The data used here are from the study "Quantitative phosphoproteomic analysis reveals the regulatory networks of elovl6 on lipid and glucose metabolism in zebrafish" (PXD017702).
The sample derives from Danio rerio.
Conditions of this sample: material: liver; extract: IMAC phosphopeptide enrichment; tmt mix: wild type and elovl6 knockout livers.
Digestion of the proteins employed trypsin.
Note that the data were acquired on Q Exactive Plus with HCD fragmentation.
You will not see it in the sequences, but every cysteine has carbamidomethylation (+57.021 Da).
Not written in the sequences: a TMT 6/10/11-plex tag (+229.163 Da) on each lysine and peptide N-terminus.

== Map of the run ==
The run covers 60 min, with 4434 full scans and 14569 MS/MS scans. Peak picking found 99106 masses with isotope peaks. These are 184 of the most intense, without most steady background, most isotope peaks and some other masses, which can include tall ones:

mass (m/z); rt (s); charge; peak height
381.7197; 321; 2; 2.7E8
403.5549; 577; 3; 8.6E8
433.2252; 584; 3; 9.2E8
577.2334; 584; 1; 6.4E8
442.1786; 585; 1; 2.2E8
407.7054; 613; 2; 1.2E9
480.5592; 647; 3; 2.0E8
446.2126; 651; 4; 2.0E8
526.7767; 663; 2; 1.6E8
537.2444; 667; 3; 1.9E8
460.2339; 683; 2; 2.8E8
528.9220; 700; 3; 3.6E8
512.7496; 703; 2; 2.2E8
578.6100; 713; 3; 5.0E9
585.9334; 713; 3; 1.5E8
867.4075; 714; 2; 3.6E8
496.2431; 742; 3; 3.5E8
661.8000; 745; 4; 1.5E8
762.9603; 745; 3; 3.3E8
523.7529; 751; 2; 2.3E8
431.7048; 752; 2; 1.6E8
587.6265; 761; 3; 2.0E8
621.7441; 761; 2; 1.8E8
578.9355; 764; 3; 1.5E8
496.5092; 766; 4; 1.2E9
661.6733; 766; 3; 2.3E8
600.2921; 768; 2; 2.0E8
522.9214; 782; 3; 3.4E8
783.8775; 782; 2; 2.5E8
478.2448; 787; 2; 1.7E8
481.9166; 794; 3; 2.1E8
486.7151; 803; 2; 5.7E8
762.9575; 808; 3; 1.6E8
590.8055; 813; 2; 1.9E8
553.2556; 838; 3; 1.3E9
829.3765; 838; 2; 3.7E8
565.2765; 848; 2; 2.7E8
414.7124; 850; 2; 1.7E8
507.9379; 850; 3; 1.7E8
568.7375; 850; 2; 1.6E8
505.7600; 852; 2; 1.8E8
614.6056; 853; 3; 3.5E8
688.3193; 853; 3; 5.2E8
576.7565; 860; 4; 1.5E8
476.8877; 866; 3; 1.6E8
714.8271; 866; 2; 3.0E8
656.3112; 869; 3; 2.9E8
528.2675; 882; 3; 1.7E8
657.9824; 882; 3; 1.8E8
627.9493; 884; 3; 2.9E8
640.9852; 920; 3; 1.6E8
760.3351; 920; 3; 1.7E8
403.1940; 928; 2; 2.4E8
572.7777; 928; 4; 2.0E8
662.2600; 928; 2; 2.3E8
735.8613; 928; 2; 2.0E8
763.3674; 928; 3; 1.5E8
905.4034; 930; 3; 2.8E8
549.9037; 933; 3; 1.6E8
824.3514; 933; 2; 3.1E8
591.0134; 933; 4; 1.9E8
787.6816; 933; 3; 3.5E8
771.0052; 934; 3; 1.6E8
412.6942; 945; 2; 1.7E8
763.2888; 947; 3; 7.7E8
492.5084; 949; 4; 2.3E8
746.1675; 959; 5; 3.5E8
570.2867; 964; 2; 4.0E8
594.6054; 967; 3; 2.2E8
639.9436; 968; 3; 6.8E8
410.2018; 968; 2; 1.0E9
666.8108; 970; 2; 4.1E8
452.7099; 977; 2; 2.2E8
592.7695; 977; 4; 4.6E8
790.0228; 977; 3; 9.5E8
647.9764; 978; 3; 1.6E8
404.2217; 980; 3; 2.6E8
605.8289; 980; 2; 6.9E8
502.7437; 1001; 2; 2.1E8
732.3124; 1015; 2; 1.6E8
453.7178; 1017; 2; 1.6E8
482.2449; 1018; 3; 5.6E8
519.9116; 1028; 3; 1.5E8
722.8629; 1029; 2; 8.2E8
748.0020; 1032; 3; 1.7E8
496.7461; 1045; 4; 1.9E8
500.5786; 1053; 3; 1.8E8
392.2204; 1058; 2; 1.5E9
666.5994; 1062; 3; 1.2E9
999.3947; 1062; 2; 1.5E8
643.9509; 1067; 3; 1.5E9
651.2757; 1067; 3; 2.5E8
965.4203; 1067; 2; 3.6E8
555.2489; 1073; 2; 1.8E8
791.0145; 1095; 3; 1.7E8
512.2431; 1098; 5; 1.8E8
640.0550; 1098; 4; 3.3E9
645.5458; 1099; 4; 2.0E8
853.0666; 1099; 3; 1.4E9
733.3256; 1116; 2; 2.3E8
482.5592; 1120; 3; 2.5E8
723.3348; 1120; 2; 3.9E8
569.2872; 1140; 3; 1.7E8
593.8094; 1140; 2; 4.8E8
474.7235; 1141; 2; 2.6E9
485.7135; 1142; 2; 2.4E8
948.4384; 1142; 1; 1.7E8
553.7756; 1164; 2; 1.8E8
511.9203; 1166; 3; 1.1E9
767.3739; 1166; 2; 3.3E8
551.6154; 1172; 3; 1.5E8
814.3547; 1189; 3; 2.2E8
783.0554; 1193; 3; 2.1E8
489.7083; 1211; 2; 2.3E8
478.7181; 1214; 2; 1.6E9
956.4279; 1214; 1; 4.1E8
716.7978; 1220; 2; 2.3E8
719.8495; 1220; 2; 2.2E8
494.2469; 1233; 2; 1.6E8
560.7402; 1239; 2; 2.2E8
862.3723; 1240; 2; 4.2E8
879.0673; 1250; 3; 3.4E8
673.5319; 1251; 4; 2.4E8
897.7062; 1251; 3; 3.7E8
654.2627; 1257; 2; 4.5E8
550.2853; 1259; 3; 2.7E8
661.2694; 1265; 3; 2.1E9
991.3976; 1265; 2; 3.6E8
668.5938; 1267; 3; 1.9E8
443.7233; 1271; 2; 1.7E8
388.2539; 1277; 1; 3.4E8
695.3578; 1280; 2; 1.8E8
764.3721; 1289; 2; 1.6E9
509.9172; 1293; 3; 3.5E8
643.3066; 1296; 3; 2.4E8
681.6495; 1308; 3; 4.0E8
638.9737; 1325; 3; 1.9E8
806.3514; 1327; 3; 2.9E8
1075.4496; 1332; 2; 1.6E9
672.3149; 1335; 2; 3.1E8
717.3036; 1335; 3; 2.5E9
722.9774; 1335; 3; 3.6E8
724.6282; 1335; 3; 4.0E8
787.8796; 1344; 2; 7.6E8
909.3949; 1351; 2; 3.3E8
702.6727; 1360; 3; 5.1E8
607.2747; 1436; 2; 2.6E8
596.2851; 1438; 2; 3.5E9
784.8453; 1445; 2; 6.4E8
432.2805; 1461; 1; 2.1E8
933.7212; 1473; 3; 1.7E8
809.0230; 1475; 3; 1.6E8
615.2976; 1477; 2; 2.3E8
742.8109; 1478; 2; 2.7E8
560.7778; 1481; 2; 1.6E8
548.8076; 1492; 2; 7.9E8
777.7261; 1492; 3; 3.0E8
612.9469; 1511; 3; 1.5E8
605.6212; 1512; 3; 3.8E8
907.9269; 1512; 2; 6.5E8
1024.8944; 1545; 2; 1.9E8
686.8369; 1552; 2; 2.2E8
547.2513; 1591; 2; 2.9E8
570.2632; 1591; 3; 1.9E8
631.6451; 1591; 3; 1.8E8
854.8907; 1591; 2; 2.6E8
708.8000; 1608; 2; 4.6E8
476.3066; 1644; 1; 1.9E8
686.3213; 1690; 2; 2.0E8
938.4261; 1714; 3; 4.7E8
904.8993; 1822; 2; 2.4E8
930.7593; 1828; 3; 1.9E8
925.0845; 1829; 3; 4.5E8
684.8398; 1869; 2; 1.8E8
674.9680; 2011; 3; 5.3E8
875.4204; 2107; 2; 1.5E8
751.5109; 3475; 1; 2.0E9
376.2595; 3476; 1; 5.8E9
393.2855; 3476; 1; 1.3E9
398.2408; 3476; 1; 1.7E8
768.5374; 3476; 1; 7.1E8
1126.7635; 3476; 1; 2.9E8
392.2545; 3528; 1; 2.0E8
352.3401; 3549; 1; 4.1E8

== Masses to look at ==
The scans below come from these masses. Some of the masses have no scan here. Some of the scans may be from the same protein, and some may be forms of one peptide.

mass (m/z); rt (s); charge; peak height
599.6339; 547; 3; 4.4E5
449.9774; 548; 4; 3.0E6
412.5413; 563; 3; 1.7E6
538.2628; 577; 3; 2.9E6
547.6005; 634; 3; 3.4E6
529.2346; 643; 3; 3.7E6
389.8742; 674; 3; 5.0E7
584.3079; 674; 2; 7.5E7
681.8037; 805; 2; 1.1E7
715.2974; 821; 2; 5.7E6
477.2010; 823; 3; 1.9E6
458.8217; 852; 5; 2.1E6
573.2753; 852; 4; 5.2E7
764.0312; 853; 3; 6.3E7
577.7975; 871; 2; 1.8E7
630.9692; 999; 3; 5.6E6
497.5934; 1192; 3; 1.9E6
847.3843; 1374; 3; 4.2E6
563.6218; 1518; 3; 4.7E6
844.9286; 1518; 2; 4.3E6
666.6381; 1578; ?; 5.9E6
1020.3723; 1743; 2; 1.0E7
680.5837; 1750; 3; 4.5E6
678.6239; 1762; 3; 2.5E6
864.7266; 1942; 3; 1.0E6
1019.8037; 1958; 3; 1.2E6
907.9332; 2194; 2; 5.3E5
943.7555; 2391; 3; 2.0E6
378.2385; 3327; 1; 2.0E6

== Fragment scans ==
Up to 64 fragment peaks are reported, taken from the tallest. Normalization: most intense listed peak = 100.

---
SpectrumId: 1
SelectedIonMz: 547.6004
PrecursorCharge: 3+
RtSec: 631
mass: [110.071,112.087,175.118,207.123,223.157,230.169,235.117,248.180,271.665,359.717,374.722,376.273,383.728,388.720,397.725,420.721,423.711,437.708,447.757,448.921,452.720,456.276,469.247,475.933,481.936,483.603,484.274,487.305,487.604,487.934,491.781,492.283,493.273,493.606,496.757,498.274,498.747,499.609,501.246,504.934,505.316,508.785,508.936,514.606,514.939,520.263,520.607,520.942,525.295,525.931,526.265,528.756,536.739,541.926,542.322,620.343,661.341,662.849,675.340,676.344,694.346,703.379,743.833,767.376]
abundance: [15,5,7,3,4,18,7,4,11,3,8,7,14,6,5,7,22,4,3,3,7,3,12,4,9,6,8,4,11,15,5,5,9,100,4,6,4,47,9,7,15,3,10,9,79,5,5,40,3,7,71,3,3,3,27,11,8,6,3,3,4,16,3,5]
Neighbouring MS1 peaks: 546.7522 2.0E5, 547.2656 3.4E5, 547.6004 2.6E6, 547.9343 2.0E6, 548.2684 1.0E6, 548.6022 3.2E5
Proposed peptide: RSS(ph)PHM(ox)DEK, strong or RS(ph)SPHM(ox)DEK, very weak
Too few site-determining ions to place the modification firmly.
Explained peaks, taking the likeliest candidate: 514.94 = prec-H3PO4+++, 526.27 = prec-CH4SO+++, 542.32 = b3-H3PO4, 230.17 = intact tag, 703.38 = y4-CH4SO, 110.07 = Imm-H, 505.32 = y2, 469.25 = y6-CH4SO++, 620.34 = y3, 271.67 = b3-H3PO4++, 501.25 = y6++, 420.72 = y5-CH4SO++, 452.72 = y5++, 376.27 = y1, 388.72 = b5-H3PO4++, 112.09 = Imm-R-NH3, 767.38 = y4, 437.71 = b5++, 487.31 = y2-H2O, 541.93 = prec-NH3+++, 456.28 = b2-NH3

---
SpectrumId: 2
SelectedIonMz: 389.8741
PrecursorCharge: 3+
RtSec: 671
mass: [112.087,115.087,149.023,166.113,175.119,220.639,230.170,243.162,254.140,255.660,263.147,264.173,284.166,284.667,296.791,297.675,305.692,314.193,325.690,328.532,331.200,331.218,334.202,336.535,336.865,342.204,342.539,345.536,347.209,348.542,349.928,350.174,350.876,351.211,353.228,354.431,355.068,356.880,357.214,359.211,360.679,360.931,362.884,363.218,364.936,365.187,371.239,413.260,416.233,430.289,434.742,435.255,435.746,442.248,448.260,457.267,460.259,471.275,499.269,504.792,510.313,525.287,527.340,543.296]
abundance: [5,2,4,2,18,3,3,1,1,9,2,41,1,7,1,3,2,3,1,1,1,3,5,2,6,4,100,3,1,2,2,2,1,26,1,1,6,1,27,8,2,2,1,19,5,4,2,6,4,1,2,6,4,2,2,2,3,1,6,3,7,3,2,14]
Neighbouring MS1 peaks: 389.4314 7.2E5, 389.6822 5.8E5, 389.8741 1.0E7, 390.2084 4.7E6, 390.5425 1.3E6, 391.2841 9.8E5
Proposed peptide: ETT(ph)PVRR, strong
Explained peaks: 264.17 = y4++, 357.21 = prec-H3PO4+++, 175.12 = y1, 543.30 = b3-H3PO4, 255.66 = y4-NH3++, 359.21 = b1, 510.31 = y4-NH3, 413.26 = y3-NH3, 112.09 = Imm-R-NH3, 314.19 = y2-NH3, 331.22 = y2, 230.17 = intact tag, 460.26 = b2, 166.11 = y2++, 448.26 = b6-H3PO4++, 305.69 = y5-H3PO4++, 442.25 = b2-H2O, 527.34 = y4, 430.29 = y3, 353.23 = int PVR

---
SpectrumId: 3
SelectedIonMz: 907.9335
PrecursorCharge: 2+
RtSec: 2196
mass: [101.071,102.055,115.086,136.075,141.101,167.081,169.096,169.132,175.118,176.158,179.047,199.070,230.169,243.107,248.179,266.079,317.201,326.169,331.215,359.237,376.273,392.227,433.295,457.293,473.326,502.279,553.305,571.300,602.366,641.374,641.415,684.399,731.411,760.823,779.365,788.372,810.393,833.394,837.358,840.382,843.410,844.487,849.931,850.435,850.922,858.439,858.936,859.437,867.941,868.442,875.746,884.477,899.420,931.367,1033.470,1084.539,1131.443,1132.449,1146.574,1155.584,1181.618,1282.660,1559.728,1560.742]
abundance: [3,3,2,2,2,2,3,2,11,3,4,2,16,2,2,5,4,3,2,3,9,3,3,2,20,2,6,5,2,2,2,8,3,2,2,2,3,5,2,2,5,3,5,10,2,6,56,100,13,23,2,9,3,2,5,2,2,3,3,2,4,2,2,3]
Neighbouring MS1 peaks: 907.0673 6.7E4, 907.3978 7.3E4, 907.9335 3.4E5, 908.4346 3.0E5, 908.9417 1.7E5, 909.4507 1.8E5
Proposed peptide: unidentified

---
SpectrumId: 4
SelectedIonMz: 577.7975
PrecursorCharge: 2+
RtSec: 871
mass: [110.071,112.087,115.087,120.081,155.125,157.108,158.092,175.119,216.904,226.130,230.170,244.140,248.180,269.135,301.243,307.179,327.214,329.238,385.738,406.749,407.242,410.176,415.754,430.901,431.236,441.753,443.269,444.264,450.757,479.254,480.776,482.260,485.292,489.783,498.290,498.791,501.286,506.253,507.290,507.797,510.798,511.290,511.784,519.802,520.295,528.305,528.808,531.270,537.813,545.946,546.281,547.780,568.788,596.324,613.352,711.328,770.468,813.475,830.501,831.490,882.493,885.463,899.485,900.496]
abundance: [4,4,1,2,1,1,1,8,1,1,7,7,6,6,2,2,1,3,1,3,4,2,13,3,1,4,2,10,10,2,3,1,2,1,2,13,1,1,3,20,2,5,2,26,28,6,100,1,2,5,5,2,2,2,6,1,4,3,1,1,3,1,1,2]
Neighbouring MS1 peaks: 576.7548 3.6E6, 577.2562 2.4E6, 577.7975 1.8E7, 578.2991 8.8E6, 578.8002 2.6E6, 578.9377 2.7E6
Proposed peptide: VDGVGRS(ph)R, moderate
Explained peaks: 528.81 = prec-H3PO4++, 444.26 = b2, 175.12 = y1, 230.17 = intact tag, 244.14 = y2-H3PO4, 613.35 = y6-H3PO4, 407.24 = b6++, 112.09 = Imm-R-NH3, 441.75 = b7-H3PO4++, 813.48 = b6, 882.49 = b7-H3PO4, 329.24 = b1, 568.79 = prec-H2O++, 301.24 = a1, 307.18 = y6-H3PO4++, 157.11 = y1-H2O, 711.33 = y6, 501.29 = b3, 158.09 = y1-NH3

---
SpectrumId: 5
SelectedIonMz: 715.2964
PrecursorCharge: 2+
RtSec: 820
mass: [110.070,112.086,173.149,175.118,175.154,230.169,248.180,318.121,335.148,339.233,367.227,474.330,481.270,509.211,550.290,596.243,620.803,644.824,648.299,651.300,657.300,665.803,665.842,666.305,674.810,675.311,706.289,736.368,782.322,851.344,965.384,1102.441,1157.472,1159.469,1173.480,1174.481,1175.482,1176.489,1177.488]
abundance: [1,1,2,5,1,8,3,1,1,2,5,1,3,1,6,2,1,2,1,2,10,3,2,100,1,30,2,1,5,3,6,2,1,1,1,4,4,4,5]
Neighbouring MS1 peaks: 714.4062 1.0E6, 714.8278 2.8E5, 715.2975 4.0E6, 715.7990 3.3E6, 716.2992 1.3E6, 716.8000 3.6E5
Proposed peptide: HNS(ph)WSSSCR, very strong
Explained peaks: 666.31 = prec-H3PO4++, 230.17 = intact tag, 965.38 = y8-H3PO4, 550.29 = b3-H3PO4, 367.23 = b1, 782.32 = y6, 175.12 = y1, 851.34 = y7-H3PO4, 481.27 = b2, 339.23 = a1, 596.24 = y5, 706.29 = prec-H2O++, 509.21 = y4, 112.09 = Imm-R-NH3, 335.15 = y2, 736.37 = b4-H3PO4, 110.07 = Imm-H, 318.12 = y2-NH3

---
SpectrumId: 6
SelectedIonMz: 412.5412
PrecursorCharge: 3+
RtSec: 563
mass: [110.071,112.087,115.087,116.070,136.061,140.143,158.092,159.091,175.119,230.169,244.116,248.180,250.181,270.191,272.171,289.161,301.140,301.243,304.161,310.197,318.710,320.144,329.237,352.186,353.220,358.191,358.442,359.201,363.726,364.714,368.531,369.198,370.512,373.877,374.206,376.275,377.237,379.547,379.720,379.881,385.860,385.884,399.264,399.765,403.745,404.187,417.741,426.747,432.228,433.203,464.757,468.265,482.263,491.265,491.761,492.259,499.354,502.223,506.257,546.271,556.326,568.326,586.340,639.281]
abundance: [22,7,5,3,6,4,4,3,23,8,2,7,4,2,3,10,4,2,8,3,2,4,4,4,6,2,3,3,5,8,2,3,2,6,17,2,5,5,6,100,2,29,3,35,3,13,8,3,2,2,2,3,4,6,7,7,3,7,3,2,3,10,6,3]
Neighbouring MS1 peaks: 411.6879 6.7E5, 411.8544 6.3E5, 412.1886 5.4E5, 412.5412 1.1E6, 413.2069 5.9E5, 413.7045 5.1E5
Proposed peptide: LRHS(ph)EER, very strong
Explained peaks: 379.88 = prec-H3PO4+++, 175.12 = y1, 110.07 = Imm-H, 304.16 = y2, 230.17 = intact tag, 417.74 = b5-H3PO4++, 112.09 = Imm-R-NH3, 502.22 = y4-H3PO4, 353.22 = b4-H3PO4++, 250.18 = b2++, 482.26 = b6-H3PO4++, 158.09 = y1-NH3, 320.14 = y5-H3PO4++, 499.35 = b2, 639.28 = y5-H3PO4, 310.20 = b3-NH3++, 318.71 = b3++, 433.20 = y3

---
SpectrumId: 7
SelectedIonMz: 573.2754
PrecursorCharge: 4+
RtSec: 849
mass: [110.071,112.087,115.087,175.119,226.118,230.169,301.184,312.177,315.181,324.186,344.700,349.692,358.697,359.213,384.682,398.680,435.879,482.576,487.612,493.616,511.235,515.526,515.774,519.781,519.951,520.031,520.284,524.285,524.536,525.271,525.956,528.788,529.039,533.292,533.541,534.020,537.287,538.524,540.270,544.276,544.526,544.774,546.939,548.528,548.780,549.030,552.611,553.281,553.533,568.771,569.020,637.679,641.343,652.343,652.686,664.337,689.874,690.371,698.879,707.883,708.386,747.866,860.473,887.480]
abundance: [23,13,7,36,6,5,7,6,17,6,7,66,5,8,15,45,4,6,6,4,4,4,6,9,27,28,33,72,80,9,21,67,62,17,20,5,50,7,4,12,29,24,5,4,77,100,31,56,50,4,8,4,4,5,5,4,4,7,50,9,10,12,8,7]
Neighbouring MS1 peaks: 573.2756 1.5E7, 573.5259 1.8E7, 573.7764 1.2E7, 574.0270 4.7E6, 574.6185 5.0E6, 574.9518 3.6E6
Proposed peptide: ENRS(ph)PQQRPALS(ph)PQHR, very strong
Explained peaks: 549.03 = prec-H3PO4++++ isotope, 548.78 = prec-H3PO4++++, 349.69 = b4-H3PO4++, 698.88 = y12-H3PO4++, 537.29 = y4, 398.68 = b4++, 175.12 = y1, 110.07 = Imm-H, 315.18 = b3++, 112.09 = Imm-R-NH3, 747.87 = y12++, 359.21 = b1, 569.02 = prec-NH3++++, 887.48 = y8-H3PO4, 312.18 = y2, 230.17 = intact tag, 511.24 = b6++, 568.77 = prec-H2O++++, 435.88 = b8+++

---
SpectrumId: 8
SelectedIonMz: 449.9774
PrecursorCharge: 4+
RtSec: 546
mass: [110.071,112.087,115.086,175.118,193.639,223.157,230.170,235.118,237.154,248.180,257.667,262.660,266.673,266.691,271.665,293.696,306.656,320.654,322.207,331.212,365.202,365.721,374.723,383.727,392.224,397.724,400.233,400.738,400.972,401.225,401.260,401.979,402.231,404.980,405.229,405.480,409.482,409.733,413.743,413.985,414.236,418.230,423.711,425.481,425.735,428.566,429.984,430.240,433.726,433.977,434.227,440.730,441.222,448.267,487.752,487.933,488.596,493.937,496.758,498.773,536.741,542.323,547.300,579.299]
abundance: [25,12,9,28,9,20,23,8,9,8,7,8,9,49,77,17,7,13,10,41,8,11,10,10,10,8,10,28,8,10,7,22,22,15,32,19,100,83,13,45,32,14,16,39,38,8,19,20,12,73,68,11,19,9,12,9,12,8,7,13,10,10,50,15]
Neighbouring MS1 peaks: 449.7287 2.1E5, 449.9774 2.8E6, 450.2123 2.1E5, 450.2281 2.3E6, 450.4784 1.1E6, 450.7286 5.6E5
Proposed peptide: RSS(ph)PHM(ox)DEKR, strong or RS(ph)SPHM(ox)DEKR, very weak
Too few site-determining ions to place the modification firmly.
Explained peaks, taking the likeliest candidate: 271.67 = b3-H3PO4++, 433.98 = prec-CH4SO++++, 434.23 = prec-CH4SO++++ isotope, 547.30 = y7-CH4SO++, 266.69 = y2++, 331.21 = y3++, 425.48 = prec-H3PO4++++, 425.74 = prec-H3PO4++++ isotope, 175.12 = y1, 110.07 = Imm-H, 230.17 = intact tag, 579.30 = y7++, 320.65 = b3++, 112.09 = Imm-R-NH3, 542.32 = b3-H3PO4, 322.21 = y3-H2O++, 237.15 = b2++, 193.64 = b1++

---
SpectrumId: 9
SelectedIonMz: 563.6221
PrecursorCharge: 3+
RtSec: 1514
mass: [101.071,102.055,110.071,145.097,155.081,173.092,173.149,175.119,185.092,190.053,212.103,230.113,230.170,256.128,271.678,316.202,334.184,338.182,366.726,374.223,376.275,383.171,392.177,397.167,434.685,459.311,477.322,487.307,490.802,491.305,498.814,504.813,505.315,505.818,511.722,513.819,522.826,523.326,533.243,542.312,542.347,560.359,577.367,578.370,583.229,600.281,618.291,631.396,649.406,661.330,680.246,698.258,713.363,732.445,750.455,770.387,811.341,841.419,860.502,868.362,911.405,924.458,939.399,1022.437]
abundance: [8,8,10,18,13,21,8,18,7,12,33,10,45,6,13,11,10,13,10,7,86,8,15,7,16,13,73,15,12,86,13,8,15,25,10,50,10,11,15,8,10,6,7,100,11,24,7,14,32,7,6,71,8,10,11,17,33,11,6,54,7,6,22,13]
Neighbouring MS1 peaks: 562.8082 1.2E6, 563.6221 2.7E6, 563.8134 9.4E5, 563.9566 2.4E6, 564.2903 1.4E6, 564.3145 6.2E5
Proposed peptide: S(ph)GEDIGATATTK, very strong
Explained peaks: 578.37 = y3, 376.28 = y1, 477.32 = y2, 698.26 = b4, 868.36 = b6, 230.17 = intact tag, 811.34 = b5, 212.10 = int GAT-H2O, 649.41 = y4, 600.28 = b4-H3PO4, 939.40 = b7, 173.09 = int AT, 145.10 = int AT-CO, 770.39 = b6-H3PO4, 631.40 = y4-H2O, 1022.44 = b8-H2O, 155.08 = int AT-H2O, 459.31 = y2-H2O, 841.42 = b7-H3PO4, 583.23 = b3, 750.46 = y5, 316.20 = y4-H2O++, 732.45 = y5-H2O, 366.73 = y5-H2O++, 230.11 = int GAT, 102.06 = Imm-E, 713.36 = b5-H3PO4, 911.41 = a7, 397.17 = b1, 560.36 = y3-H2O, 860.50 = y7-H2O, 680.25 = b4-H2O

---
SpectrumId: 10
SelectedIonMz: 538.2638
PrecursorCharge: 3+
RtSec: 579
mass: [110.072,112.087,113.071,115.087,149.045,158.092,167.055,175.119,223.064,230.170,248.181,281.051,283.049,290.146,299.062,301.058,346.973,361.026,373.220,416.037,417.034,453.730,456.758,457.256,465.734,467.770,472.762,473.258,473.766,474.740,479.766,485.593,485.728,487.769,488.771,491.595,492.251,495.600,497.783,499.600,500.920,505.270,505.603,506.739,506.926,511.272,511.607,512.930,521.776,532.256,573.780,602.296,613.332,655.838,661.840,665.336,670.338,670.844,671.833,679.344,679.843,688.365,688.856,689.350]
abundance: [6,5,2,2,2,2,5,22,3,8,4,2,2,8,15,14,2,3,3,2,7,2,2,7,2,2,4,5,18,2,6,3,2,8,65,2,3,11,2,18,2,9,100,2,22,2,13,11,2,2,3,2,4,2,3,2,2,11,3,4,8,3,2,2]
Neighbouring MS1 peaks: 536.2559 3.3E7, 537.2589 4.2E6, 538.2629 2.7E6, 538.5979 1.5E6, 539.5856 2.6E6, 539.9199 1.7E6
Proposed peptide: S(ph)SSEHKEDR, very weak or SSS(ph)EHKEDR, very weak or SS(ph)SEHKEDR, very weak
Too few site-determining ions to place the modification firmly.
Explained peaks, taking the likeliest candidate: 505.60 = prec-H3PO4+++, 175.12 = y1, 670.84 = b8-H3PO4++, 290.15 = y2, 230.17 = intact tag, 457.26 = y5++, 110.07 = Imm-H, 473.26 = b3-H3PO4, 112.09 = Imm-R-NH3, 613.33 = b7-H3PO4++, 602.30 = b4-H3PO4, 521.78 = y6++, 158.09 = y1-NH3, 532.26 = prec-H2O+++

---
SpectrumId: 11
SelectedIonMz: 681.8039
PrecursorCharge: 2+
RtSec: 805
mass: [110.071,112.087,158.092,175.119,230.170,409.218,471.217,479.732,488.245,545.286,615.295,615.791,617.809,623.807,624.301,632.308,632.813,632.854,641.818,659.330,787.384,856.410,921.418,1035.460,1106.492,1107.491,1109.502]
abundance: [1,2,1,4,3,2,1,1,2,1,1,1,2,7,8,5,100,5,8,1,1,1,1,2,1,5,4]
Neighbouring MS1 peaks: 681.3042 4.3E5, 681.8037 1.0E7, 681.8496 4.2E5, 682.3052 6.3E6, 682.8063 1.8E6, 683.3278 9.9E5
Proposed peptide: NNSNQS(ph)FSR, very strong
Explained peaks: 632.81 = prec-H3PO4++, 175.12 = y1, 230.17 = intact tag, 409.22 = y3, 112.09 = Imm-R-NH3, 787.38 = b5, 856.41 = b6-H3PO4, 158.09 = y1-NH3, 545.29 = b3, 659.33 = b4, 921.42 = y8-H3PO4

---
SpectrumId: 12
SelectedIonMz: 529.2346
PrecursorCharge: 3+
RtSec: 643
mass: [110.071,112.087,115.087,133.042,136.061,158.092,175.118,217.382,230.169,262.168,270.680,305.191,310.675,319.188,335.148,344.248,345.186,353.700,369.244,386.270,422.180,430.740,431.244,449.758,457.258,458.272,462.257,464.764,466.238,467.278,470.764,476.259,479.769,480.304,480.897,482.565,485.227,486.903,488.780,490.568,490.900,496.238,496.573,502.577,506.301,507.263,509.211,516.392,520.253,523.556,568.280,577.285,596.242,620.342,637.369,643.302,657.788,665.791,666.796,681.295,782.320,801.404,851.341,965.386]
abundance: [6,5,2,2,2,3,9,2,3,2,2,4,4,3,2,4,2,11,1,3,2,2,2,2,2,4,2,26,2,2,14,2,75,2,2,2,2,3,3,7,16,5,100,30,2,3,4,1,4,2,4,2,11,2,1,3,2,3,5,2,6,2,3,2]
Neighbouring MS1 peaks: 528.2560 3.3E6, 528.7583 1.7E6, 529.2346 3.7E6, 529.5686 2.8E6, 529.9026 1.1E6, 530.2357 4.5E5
Compared with scan 5, this peptide measures about 156.10 Da heavier. Recurring here: scan 5's y1, y2, y4, y5 and y6. Moved by the same mass: scan 5's b2 to 637.37 (b3 here).
Proposed peptide: RHNS(ph)WSSSCR, very strong
Explained peaks: 496.57 = prec-H3PO4+++, 353.70 = b4-H3PO4++, 596.24 = y5, 175.12 = y1, 110.07 = Imm-H, 782.32 = y6, 112.09 = Imm-R-NH3, 310.68 = b3-NH3++, 509.21 = y4, 851.34 = y7-H3PO4, 319.19 = b3++, 230.17 = intact tag, 158.09 = y1-NH3, 386.27 = b1, 133.04 = Imm-C(cam), 506.30 = b2-NH3, 965.39 = y8-H3PO4, 262.17 = b2++, 577.29 = b8-H3PO4++, 422.18 = y3, 620.34 = b3-NH3, 523.56 = prec-NH3+++, 335.15 = y2, 637.37 = b3

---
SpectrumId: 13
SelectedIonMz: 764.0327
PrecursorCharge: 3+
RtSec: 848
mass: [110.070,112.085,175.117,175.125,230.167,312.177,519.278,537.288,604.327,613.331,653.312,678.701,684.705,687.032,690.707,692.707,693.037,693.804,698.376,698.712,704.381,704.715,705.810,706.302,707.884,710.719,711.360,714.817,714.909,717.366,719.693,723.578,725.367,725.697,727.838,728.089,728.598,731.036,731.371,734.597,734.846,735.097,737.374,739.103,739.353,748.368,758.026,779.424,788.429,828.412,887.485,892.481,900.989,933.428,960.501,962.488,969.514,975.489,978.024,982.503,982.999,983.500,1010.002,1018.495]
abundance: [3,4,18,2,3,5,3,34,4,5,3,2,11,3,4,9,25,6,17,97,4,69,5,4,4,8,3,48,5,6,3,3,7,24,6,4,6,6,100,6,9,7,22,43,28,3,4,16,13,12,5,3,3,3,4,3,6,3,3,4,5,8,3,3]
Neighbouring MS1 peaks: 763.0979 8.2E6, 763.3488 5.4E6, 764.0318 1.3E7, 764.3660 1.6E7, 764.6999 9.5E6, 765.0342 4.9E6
Same neutral mass as scan 7, in a different charge state and at about the same time. The peaks in common include that scan's y1, y2 and y4.
Proposed peptide: ENRS(ph)PQQRPALS(ph)PQHR, strong
Explained peaks: 731.37 = prec-H3PO4+++, 537.29 = y4, 739.35 = y12-NH3++, 737.37 = b10++, 175.12 = y1, 698.38 = b4-H3PO4, 828.41 = b12-H3PO4++, 887.49 = y8-H3PO4, 312.18 = y2, 604.33 = b8-H3PO4++, 758.03 = prec-H2O+++, 112.09 = Imm-R-NH3, 653.31 = b8++, 230.17 = intact tag, 110.07 = Imm-H, 519.28 = y4-H2O

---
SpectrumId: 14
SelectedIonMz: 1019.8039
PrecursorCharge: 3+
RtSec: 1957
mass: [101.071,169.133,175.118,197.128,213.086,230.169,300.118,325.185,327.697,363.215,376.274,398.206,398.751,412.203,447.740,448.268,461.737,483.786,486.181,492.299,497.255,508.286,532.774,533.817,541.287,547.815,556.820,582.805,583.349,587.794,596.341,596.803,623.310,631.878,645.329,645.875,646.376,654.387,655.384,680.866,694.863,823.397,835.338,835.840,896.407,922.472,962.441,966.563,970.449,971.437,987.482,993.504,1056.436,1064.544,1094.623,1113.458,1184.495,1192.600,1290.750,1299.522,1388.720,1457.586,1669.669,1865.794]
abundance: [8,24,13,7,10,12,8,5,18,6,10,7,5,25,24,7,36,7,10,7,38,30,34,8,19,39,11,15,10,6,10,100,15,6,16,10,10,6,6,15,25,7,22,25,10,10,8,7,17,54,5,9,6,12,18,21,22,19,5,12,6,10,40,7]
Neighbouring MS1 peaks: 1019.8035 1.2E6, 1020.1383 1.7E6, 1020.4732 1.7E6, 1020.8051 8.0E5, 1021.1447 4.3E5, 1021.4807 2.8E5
Proposed peptide: RQS(ph)AAVAAQPVPDSADAGCSADDSVFR, very strong
Explained peaks: 596.80 = b9++, 1669.67 = y16, 547.82 = b9-H3PO4++, 497.26 = b7++, 461.74 = b6++, 532.77 = b8++, 508.29 = y4, 694.86 = b11++, 835.84 = y16++ isotope, 412.20 = b5++, 169.13 = int PV-CO, 1184.50 = y11, 835.34 = y16++, 1113.46 = y10, 1192.60 = b9, 1094.62 = b9-H3PO4, 327.70 = b4-H3PO4++, 645.33 = b10++, 623.31 = y5, 175.12 = y1, 1064.54 = b8, 230.17 = intact tag, 1299.52 = y12, 486.18 = int PDSAD, 646.38 = b11-H3PO4++ isotope, 583.35 = b3-H3PO4, 1457.59 = y14, 213.09 = int PD, 596.34 = b10-H3PO4++, 896.41 = y8, 645.88 = b11-H3PO4++, 922.47 = b6, 993.50 = b7, 101.07 = Imm-Q, 300.12 = int PDS, 1865.79 = y18, 823.40 = b5, 448.27 = b7-H3PO4++, 966.56 = b8-H3PO4, 483.79 = b8-H3PO4++, 197.13 = int PV, 1388.72 = b11, 1056.44 = y9, 654.39 = b4-H3PO4, 363.22 = b5-H3PO4++, 587.79 = b9-H2O++, 1290.75 = b11-H3PO4, 325.19 = int QPV

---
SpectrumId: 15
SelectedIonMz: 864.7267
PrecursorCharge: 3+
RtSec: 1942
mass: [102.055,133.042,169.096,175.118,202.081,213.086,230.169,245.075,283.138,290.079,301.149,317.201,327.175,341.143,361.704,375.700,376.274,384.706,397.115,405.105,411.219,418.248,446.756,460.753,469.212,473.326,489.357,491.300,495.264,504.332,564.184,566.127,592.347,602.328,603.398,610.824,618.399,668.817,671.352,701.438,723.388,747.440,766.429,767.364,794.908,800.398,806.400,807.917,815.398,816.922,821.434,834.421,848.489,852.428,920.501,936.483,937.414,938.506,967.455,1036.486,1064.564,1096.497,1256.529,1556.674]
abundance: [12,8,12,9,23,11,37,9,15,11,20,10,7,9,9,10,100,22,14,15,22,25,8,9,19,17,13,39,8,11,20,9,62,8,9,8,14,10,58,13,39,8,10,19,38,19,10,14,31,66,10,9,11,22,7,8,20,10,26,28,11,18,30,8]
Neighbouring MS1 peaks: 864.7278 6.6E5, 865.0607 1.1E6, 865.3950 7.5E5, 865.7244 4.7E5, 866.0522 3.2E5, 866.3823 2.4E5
Proposed peptide: STPSS(ph)PAVSNVCEDEMTDK, very strong
Explained peaks: 376.27 = y1, 592.35 = y3, 671.35 = b5-H3PO4, 491.30 = y2, 723.39 = y4, 230.17 = intact tag, 1256.53 = y8, 1036.49 = b8, 967.46 = y6, 418.25 = b2, 202.08 = int SN, 852.43 = y5, 937.41 = b7, 301.15 = int VSN, 1096.50 = y7, 283.14 = int VSN-H2O, 405.11 = int CED, 169.10 = int PA, 102.06 = Imm-E, 290.08 = int CE, 317.20 = b1, 938.51 = b8-H3PO4, 245.08 = int ED, 834.42 = y5-H2O, 133.04 = Imm-C(cam), 1556.67 = y11, 602.33 = b4

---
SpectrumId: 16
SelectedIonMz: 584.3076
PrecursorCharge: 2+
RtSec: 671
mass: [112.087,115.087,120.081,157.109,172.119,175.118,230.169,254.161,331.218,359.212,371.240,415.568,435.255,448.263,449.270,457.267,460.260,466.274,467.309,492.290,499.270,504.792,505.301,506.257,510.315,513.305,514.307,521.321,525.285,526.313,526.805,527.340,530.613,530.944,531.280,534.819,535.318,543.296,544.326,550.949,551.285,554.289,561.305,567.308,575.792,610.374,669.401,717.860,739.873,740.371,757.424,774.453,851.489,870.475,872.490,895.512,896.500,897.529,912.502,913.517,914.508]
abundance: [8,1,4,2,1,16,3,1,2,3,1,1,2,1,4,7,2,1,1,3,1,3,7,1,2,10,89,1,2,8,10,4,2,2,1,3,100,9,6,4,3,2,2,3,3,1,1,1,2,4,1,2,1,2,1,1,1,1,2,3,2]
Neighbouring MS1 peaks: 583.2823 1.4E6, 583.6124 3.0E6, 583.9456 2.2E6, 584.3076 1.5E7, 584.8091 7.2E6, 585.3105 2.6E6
Same neutral mass as scan 2, in a different charge state and at about the same time. The peaks in common include scan 2's b1, b2, y1, y2 and y4.
Proposed peptide: ETT(ph)PVRR, moderate
Explained peaks: 535.32 = prec-H3PO4++, 175.12 = y1, 543.30 = b3-H3PO4, 112.09 = Imm-R-NH3, 527.34 = y4, 575.79 = prec-NH3++, 230.17 = intact tag, 359.21 = b1, 460.26 = b2, 157.11 = y1-H2O, 331.22 = y2, 510.32 = y4-NH3, 448.26 = b6-H3PO4++, 610.37 = y5-H3PO4, 895.51 = b6-H3PO4

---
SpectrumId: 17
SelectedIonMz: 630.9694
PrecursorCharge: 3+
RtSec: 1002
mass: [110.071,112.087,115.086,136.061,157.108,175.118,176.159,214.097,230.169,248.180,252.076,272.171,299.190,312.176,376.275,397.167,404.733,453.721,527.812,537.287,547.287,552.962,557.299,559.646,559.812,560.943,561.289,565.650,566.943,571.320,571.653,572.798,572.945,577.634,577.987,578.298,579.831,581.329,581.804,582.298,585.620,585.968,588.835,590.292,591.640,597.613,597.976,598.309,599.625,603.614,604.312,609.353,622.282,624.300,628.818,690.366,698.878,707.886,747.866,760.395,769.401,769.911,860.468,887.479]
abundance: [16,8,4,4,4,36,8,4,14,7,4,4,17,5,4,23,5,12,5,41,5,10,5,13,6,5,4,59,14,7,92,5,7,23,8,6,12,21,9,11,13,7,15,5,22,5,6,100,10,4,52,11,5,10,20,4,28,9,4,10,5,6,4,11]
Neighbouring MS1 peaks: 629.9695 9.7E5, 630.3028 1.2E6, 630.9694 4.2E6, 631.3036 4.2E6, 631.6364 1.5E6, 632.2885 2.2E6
Relative to scan 7, the neutral mass is about 399.19 Da lighter. Recurring here: scan 7's y1, y2, y4 and y12++.
Proposed peptide: S(ph)PQQRPALS(ph)PQHR, very strong
Explained peaks: 598.31 = prec-H3PO4+++, 537.29 = y4, 175.12 = y1, 698.88 = y12-H3PO4++, 397.17 = b1, 628.82 = b9-H3PO4++, 110.07 = Imm-H, 230.17 = intact tag, 453.72 = b5++, 887.48 = y8-H3PO4, 112.09 = Imm-R-NH3, 404.73 = b5-H3PO4++, 622.28 = b3, 312.18 = y2, 157.11 = y1-H2O, 747.87 = y12++

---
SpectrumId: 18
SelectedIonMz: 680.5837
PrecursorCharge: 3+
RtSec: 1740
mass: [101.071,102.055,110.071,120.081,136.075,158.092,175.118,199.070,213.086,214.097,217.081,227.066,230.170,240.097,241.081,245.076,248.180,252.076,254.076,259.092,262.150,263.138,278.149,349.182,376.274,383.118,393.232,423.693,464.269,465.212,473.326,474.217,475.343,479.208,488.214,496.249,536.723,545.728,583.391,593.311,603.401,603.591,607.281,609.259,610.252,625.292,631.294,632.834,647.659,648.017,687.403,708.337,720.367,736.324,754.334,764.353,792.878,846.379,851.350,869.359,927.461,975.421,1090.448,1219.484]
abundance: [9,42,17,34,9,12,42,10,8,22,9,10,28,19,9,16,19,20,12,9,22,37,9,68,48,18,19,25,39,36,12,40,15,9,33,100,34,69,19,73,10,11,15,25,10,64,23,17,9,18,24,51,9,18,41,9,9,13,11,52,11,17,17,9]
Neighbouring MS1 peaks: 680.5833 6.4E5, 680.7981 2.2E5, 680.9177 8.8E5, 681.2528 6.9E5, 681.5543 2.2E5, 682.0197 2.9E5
Proposed peptide: YAEDS(ph)S(ph)EDEEFSSR, very strong
Explained peaks: 496.25 = y4, 593.31 = b3, 349.18 = y3, 625.29 = y5, 869.36 = y7, 708.34 = b4, 102.06 = Imm-E, 175.12 = y1, 754.33 = y6, 464.27 = b2, 120.08 = Imm-F, 230.17 = intact tag, 262.15 = y2, 393.23 = b1, 736.32 = y6-H2O, 245.08 = int ED, 607.28 = y5-H2O, 158.09 = y1-NH3, 851.35 = y7-H2O, 227.07 = int ED-H2O, 259.09 = int EE, 136.08 = Imm-Y, 217.08 = int ED-CO, 241.08 = int EE-H2O

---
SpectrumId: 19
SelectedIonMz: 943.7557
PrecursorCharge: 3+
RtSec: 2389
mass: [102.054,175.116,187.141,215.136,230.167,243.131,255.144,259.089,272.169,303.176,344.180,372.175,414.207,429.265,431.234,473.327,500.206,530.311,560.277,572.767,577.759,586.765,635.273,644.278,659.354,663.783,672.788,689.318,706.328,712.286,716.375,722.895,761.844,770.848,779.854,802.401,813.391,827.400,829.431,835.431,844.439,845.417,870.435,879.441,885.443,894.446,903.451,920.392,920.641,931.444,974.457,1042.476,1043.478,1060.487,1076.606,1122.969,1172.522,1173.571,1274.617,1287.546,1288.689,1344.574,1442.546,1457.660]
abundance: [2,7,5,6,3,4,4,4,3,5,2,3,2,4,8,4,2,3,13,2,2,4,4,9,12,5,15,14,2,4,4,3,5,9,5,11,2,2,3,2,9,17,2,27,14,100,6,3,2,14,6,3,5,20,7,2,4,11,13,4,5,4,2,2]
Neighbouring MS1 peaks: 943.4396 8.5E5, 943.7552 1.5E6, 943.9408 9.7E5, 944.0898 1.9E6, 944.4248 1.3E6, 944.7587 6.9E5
Proposed peptide: AQTEGEES(ph)EDGLTLEELEEQQR, very strong
Explained peaks: 1060.49 = y8, 845.42 = b6, 689.32 = y5, 931.44 = y7, 1274.62 = y10, 560.28 = y4, 659.35 = b4, 802.40 = y6, 1173.57 = y9, 431.23 = y3, 175.12 = y1, 974.46 = b7, 303.18 = y2, 1043.48 = b8-H3PO4, 716.38 = b5, 1172.52 = b9-H3PO4, 429.27 = b2, 1344.57 = b11-H3PO4, 1287.55 = b10-H3PO4, 530.31 = b3, 372.18 = int LEE, 230.17 = intact tag, 1042.48 = y8-H2O, 1457.66 = b12-H3PO4, 102.05 = Imm-E, 1442.55 = b11, 827.40 = b6-H2O, 344.18 = int TLE, 414.21 = y3-NH3

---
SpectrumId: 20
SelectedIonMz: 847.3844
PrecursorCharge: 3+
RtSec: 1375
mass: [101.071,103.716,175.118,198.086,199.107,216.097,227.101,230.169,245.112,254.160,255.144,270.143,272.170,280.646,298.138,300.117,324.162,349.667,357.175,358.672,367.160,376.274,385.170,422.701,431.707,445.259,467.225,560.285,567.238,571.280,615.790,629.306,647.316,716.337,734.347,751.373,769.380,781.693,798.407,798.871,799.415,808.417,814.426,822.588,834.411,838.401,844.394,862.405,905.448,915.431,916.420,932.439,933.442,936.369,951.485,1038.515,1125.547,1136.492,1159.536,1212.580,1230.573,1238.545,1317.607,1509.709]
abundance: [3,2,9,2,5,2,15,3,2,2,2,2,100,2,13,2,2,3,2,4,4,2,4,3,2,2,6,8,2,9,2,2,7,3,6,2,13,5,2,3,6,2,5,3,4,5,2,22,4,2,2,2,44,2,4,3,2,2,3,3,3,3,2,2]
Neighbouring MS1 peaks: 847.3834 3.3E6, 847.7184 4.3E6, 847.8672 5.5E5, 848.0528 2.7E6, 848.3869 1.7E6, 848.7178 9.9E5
Proposed peptide: NTDSSQAPEASSSLS(ph)PTPSDPR, very strong
Explained peaks: 272.17 = y2, 933.44 = b7, 862.41 = b6, 227.10 = int PE, 769.38 = y7, 298.14 = int APE, 571.28 = y5, 175.12 = y1, 560.29 = b3, 647.32 = b4, 734.35 = b5, 838.40 = y8-H3PO4, 199.11 = int PT, 385.17 = int PEAS, 905.45 = a7, 951.49 = y9-H3PO4, 834.41 = a6, 1159.54 = b9, 1230.57 = b10, 716.34 = b5-H2O, 1038.52 = y10-H3PO4, 230.17 = intact tag, 101.07 = Imm-Q, 844.39 = b6-H2O, 1125.55 = y11-H3PO4, 936.37 = y8, 255.14 = y2-NH3, 300.12 = int PSD, 751.37 = y7-H2O, 445.26 = b2, 629.31 = b4-H2O, 916.42 = b7-NH3, 198.09 = int SQ-H2O, 1317.61 = b11, 1509.71 = y15-H3PO4, 216.10 = int SQ, 254.16 = y2-H2O, 915.43 = b7-H2O, 1136.49 = y10

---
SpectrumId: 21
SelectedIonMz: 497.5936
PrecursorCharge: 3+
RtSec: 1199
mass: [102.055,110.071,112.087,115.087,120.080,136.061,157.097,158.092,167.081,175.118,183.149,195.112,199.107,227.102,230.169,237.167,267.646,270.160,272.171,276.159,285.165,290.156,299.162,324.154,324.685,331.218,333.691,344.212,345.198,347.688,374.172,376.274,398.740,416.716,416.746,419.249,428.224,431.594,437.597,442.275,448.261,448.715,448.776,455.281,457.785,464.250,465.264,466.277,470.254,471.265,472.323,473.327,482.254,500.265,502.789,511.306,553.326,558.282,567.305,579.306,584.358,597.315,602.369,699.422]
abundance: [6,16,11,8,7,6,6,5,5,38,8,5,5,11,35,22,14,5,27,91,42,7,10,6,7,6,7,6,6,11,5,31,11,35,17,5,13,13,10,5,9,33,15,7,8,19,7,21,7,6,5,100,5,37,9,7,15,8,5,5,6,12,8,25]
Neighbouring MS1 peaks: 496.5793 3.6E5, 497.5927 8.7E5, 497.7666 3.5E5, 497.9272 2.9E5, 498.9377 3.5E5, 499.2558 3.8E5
Proposed peptide: NSS(ph)PPPEPK, moderate or NS(ph)SPPPEPK, very weak
Too few site-determining ions to place the modification firmly.
Explained peaks, taking the likeliest candidate: 473.33 = y2, 500.27 = b3-H3PO4, 230.17 = intact tag, 376.27 = y1, 699.42 = y4, 237.17 = y2++, 597.32 = b4-H3PO4, 398.74 = y5++, 602.37 = y3, 324.15 = int PPE, 102.06 = Imm-E, 584.36 = y3-H2O, 344.21 = b1

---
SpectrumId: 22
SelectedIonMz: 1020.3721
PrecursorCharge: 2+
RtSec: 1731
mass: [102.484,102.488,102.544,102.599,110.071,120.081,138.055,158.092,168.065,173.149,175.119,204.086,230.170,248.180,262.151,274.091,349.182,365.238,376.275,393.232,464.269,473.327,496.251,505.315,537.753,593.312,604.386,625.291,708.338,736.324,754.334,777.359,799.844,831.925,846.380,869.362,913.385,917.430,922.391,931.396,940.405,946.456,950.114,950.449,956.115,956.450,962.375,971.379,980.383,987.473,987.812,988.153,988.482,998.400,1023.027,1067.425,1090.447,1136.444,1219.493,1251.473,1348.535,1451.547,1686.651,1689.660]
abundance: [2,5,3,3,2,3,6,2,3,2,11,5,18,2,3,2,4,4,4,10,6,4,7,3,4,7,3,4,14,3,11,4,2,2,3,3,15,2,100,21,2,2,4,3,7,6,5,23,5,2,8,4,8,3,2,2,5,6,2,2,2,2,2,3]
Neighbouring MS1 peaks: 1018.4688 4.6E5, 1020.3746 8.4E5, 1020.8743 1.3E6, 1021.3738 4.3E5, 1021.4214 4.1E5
The same neutral mass as scan 18, at another charge and at about the same time. Recurring here: scan 18's b4, y1, y2, y3, y4, y5, y6 and y7.
Proposed peptide: YAEDS(ph)S(ph)EDEEFSSR, very strong
Explained peaks: 971.38 = prec-H3PO4++, 230.17 = intact tag, 708.34 = b4, 754.33 = y6, 175.12 = y1, 393.23 = b1, 496.25 = y4, 593.31 = b3, 464.27 = b2, 980.38 = y8-H2O, 625.29 = y5, 365.24 = a1, 349.18 = y3, 777.36 = b5-H3PO4, 869.36 = y7, 736.32 = y6-H2O, 120.08 = Imm-F, 262.15 = y2, 998.40 = y8, 1067.43 = y9-H3PO4, 158.09 = y1-NH3

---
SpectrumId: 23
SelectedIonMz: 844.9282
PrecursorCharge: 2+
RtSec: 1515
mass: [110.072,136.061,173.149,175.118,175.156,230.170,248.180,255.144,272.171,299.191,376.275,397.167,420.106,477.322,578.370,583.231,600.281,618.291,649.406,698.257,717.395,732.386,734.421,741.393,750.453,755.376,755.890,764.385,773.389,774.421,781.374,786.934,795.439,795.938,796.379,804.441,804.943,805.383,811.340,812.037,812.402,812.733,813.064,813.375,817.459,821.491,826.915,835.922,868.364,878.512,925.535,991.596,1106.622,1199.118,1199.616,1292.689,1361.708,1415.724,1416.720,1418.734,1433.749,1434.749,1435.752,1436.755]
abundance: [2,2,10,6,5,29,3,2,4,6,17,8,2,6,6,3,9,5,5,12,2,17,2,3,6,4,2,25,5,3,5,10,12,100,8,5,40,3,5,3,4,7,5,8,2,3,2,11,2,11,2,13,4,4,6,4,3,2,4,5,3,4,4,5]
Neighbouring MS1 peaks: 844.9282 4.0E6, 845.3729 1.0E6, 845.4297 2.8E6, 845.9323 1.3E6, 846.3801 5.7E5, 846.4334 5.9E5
The same neutral mass as scan 9, in a different charge state and at about the same time. Recurring here: scan 9's b4, b5, b6, y1, y2, y3, y4 and y5.
Proposed peptide: S(ph)GEDIGATATTK, very strong
Explained peaks: 795.94 = prec-H3PO4++, 230.17 = intact tag, 376.28 = y1, 991.60 = y8, 698.26 = b4, 878.51 = y7, 835.92 = prec-H2O++, 600.28 = b4-H3PO4, 397.17 = b1, 477.32 = y2, 750.45 = y5, 578.37 = y3, 649.41 = y4, 811.34 = b5, 1292.69 = y11, 1106.62 = y9, 821.49 = y6, 583.23 = b3, 868.36 = b6

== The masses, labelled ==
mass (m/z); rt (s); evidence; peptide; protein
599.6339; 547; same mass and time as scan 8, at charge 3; RSS(ph)PHM(ox)DEKR (site uncertain); prpf4bb
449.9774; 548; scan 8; RSS(ph)PHM(ox)DEKR (site uncertain); prpf4bb
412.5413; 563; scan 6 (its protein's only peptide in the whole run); LRHS(ph)EER; fam117ab (rests on one peptide)
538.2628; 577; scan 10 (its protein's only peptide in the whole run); S(ph)SSEHKEDR (only a guess); ip6k1, if the peptide is right (rests on one peptide)
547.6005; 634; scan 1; RSS(ph)PHM(ox)DEK (site uncertain); prpf4bb
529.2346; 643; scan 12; RHNS(ph)WSSSCR; edc3
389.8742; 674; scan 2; ETT(ph)PVRR; prpf4bb
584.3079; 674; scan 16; ETT(ph)PVRR (uncertain); prpf4bb, if the peptide is right
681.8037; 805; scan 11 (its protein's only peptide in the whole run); NNSNQS(ph)FSR; kdf1b (or a close relative) (rests on one peptide)
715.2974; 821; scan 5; HNS(ph)WSSSCR; edc3
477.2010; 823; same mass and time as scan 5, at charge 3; HNS(ph)WSSSCR; edc3
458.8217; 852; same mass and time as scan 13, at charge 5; ENRS(ph)PQQRPALS(ph)PQHR; prpf4bb
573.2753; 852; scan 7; ENRS(ph)PQQRPALS(ph)PQHR; prpf4bb
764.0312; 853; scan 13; ENRS(ph)PQQRPALS(ph)PQHR; prpf4bb
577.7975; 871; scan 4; VDGVGRS(ph)R (uncertain); prpf4bb, if the peptide is right
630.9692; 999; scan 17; S(ph)PQQRPALS(ph)PQHR; prpf4bb
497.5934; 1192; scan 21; NSS(ph)PPPEPK (site uncertain); zc3h4
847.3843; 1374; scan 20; NTDSSQAPEASSSLS(ph)PTPSDPR; zc3h4
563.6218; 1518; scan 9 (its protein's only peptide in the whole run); S(ph)GEDIGATATTK; api5 (rests on one peptide)
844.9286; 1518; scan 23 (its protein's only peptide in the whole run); S(ph)GEDIGATATTK; api5 (rests on one peptide)
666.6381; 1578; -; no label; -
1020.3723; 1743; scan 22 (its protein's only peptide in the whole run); YAEDS(ph)S(ph)EDEEFSSR; nipbla (rests on one peptide)
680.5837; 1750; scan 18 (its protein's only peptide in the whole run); YAEDS(ph)S(ph)EDEEFSSR; nipbla (rests on one peptide)
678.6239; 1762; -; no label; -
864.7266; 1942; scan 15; STPSS(ph)PAVSNVCEDEMTDK; zcchc8
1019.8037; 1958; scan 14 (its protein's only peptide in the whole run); RQS(ph)AAVAAQPVPDSADAGCSADDSVFR; ddhd1b (rests on one peptide)
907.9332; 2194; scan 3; no label; -
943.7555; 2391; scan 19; AQTEGEES(ph)EDGLTLEELEEQQR; zcchc8
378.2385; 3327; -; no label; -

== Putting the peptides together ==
- Scans 1, 2, 7, 8, 13 and 17: 5 peptides of Serine/threonine-protein kinase PRP4 homolog (prpf4bb, A0AB32TIC0). These scans cover residues 295-304, 353-368 and 435-441 of its 1010 residues. Scans 4 and 16 may belong here too.
- Scans 5 and 12: 2 peptides of Enhancer of mRNA-decapping protein 3 (edc3, Q502M5). These scans cover residues 154-163 of its 507 residues.
- Scans 15 and 19: 2 peptides of Zcchc8 protein (zcchc8, A4IFX9). These scans cover residues 489-510 and 563-581 of its 692 residues.
- Scans 20 and 21: 2 peptides of Zinc finger CCCH domain-containing protein 4 (zc3h4, E7FGZ9). These scans cover residues 872-893 and 1187-1195 of its 1340 residues.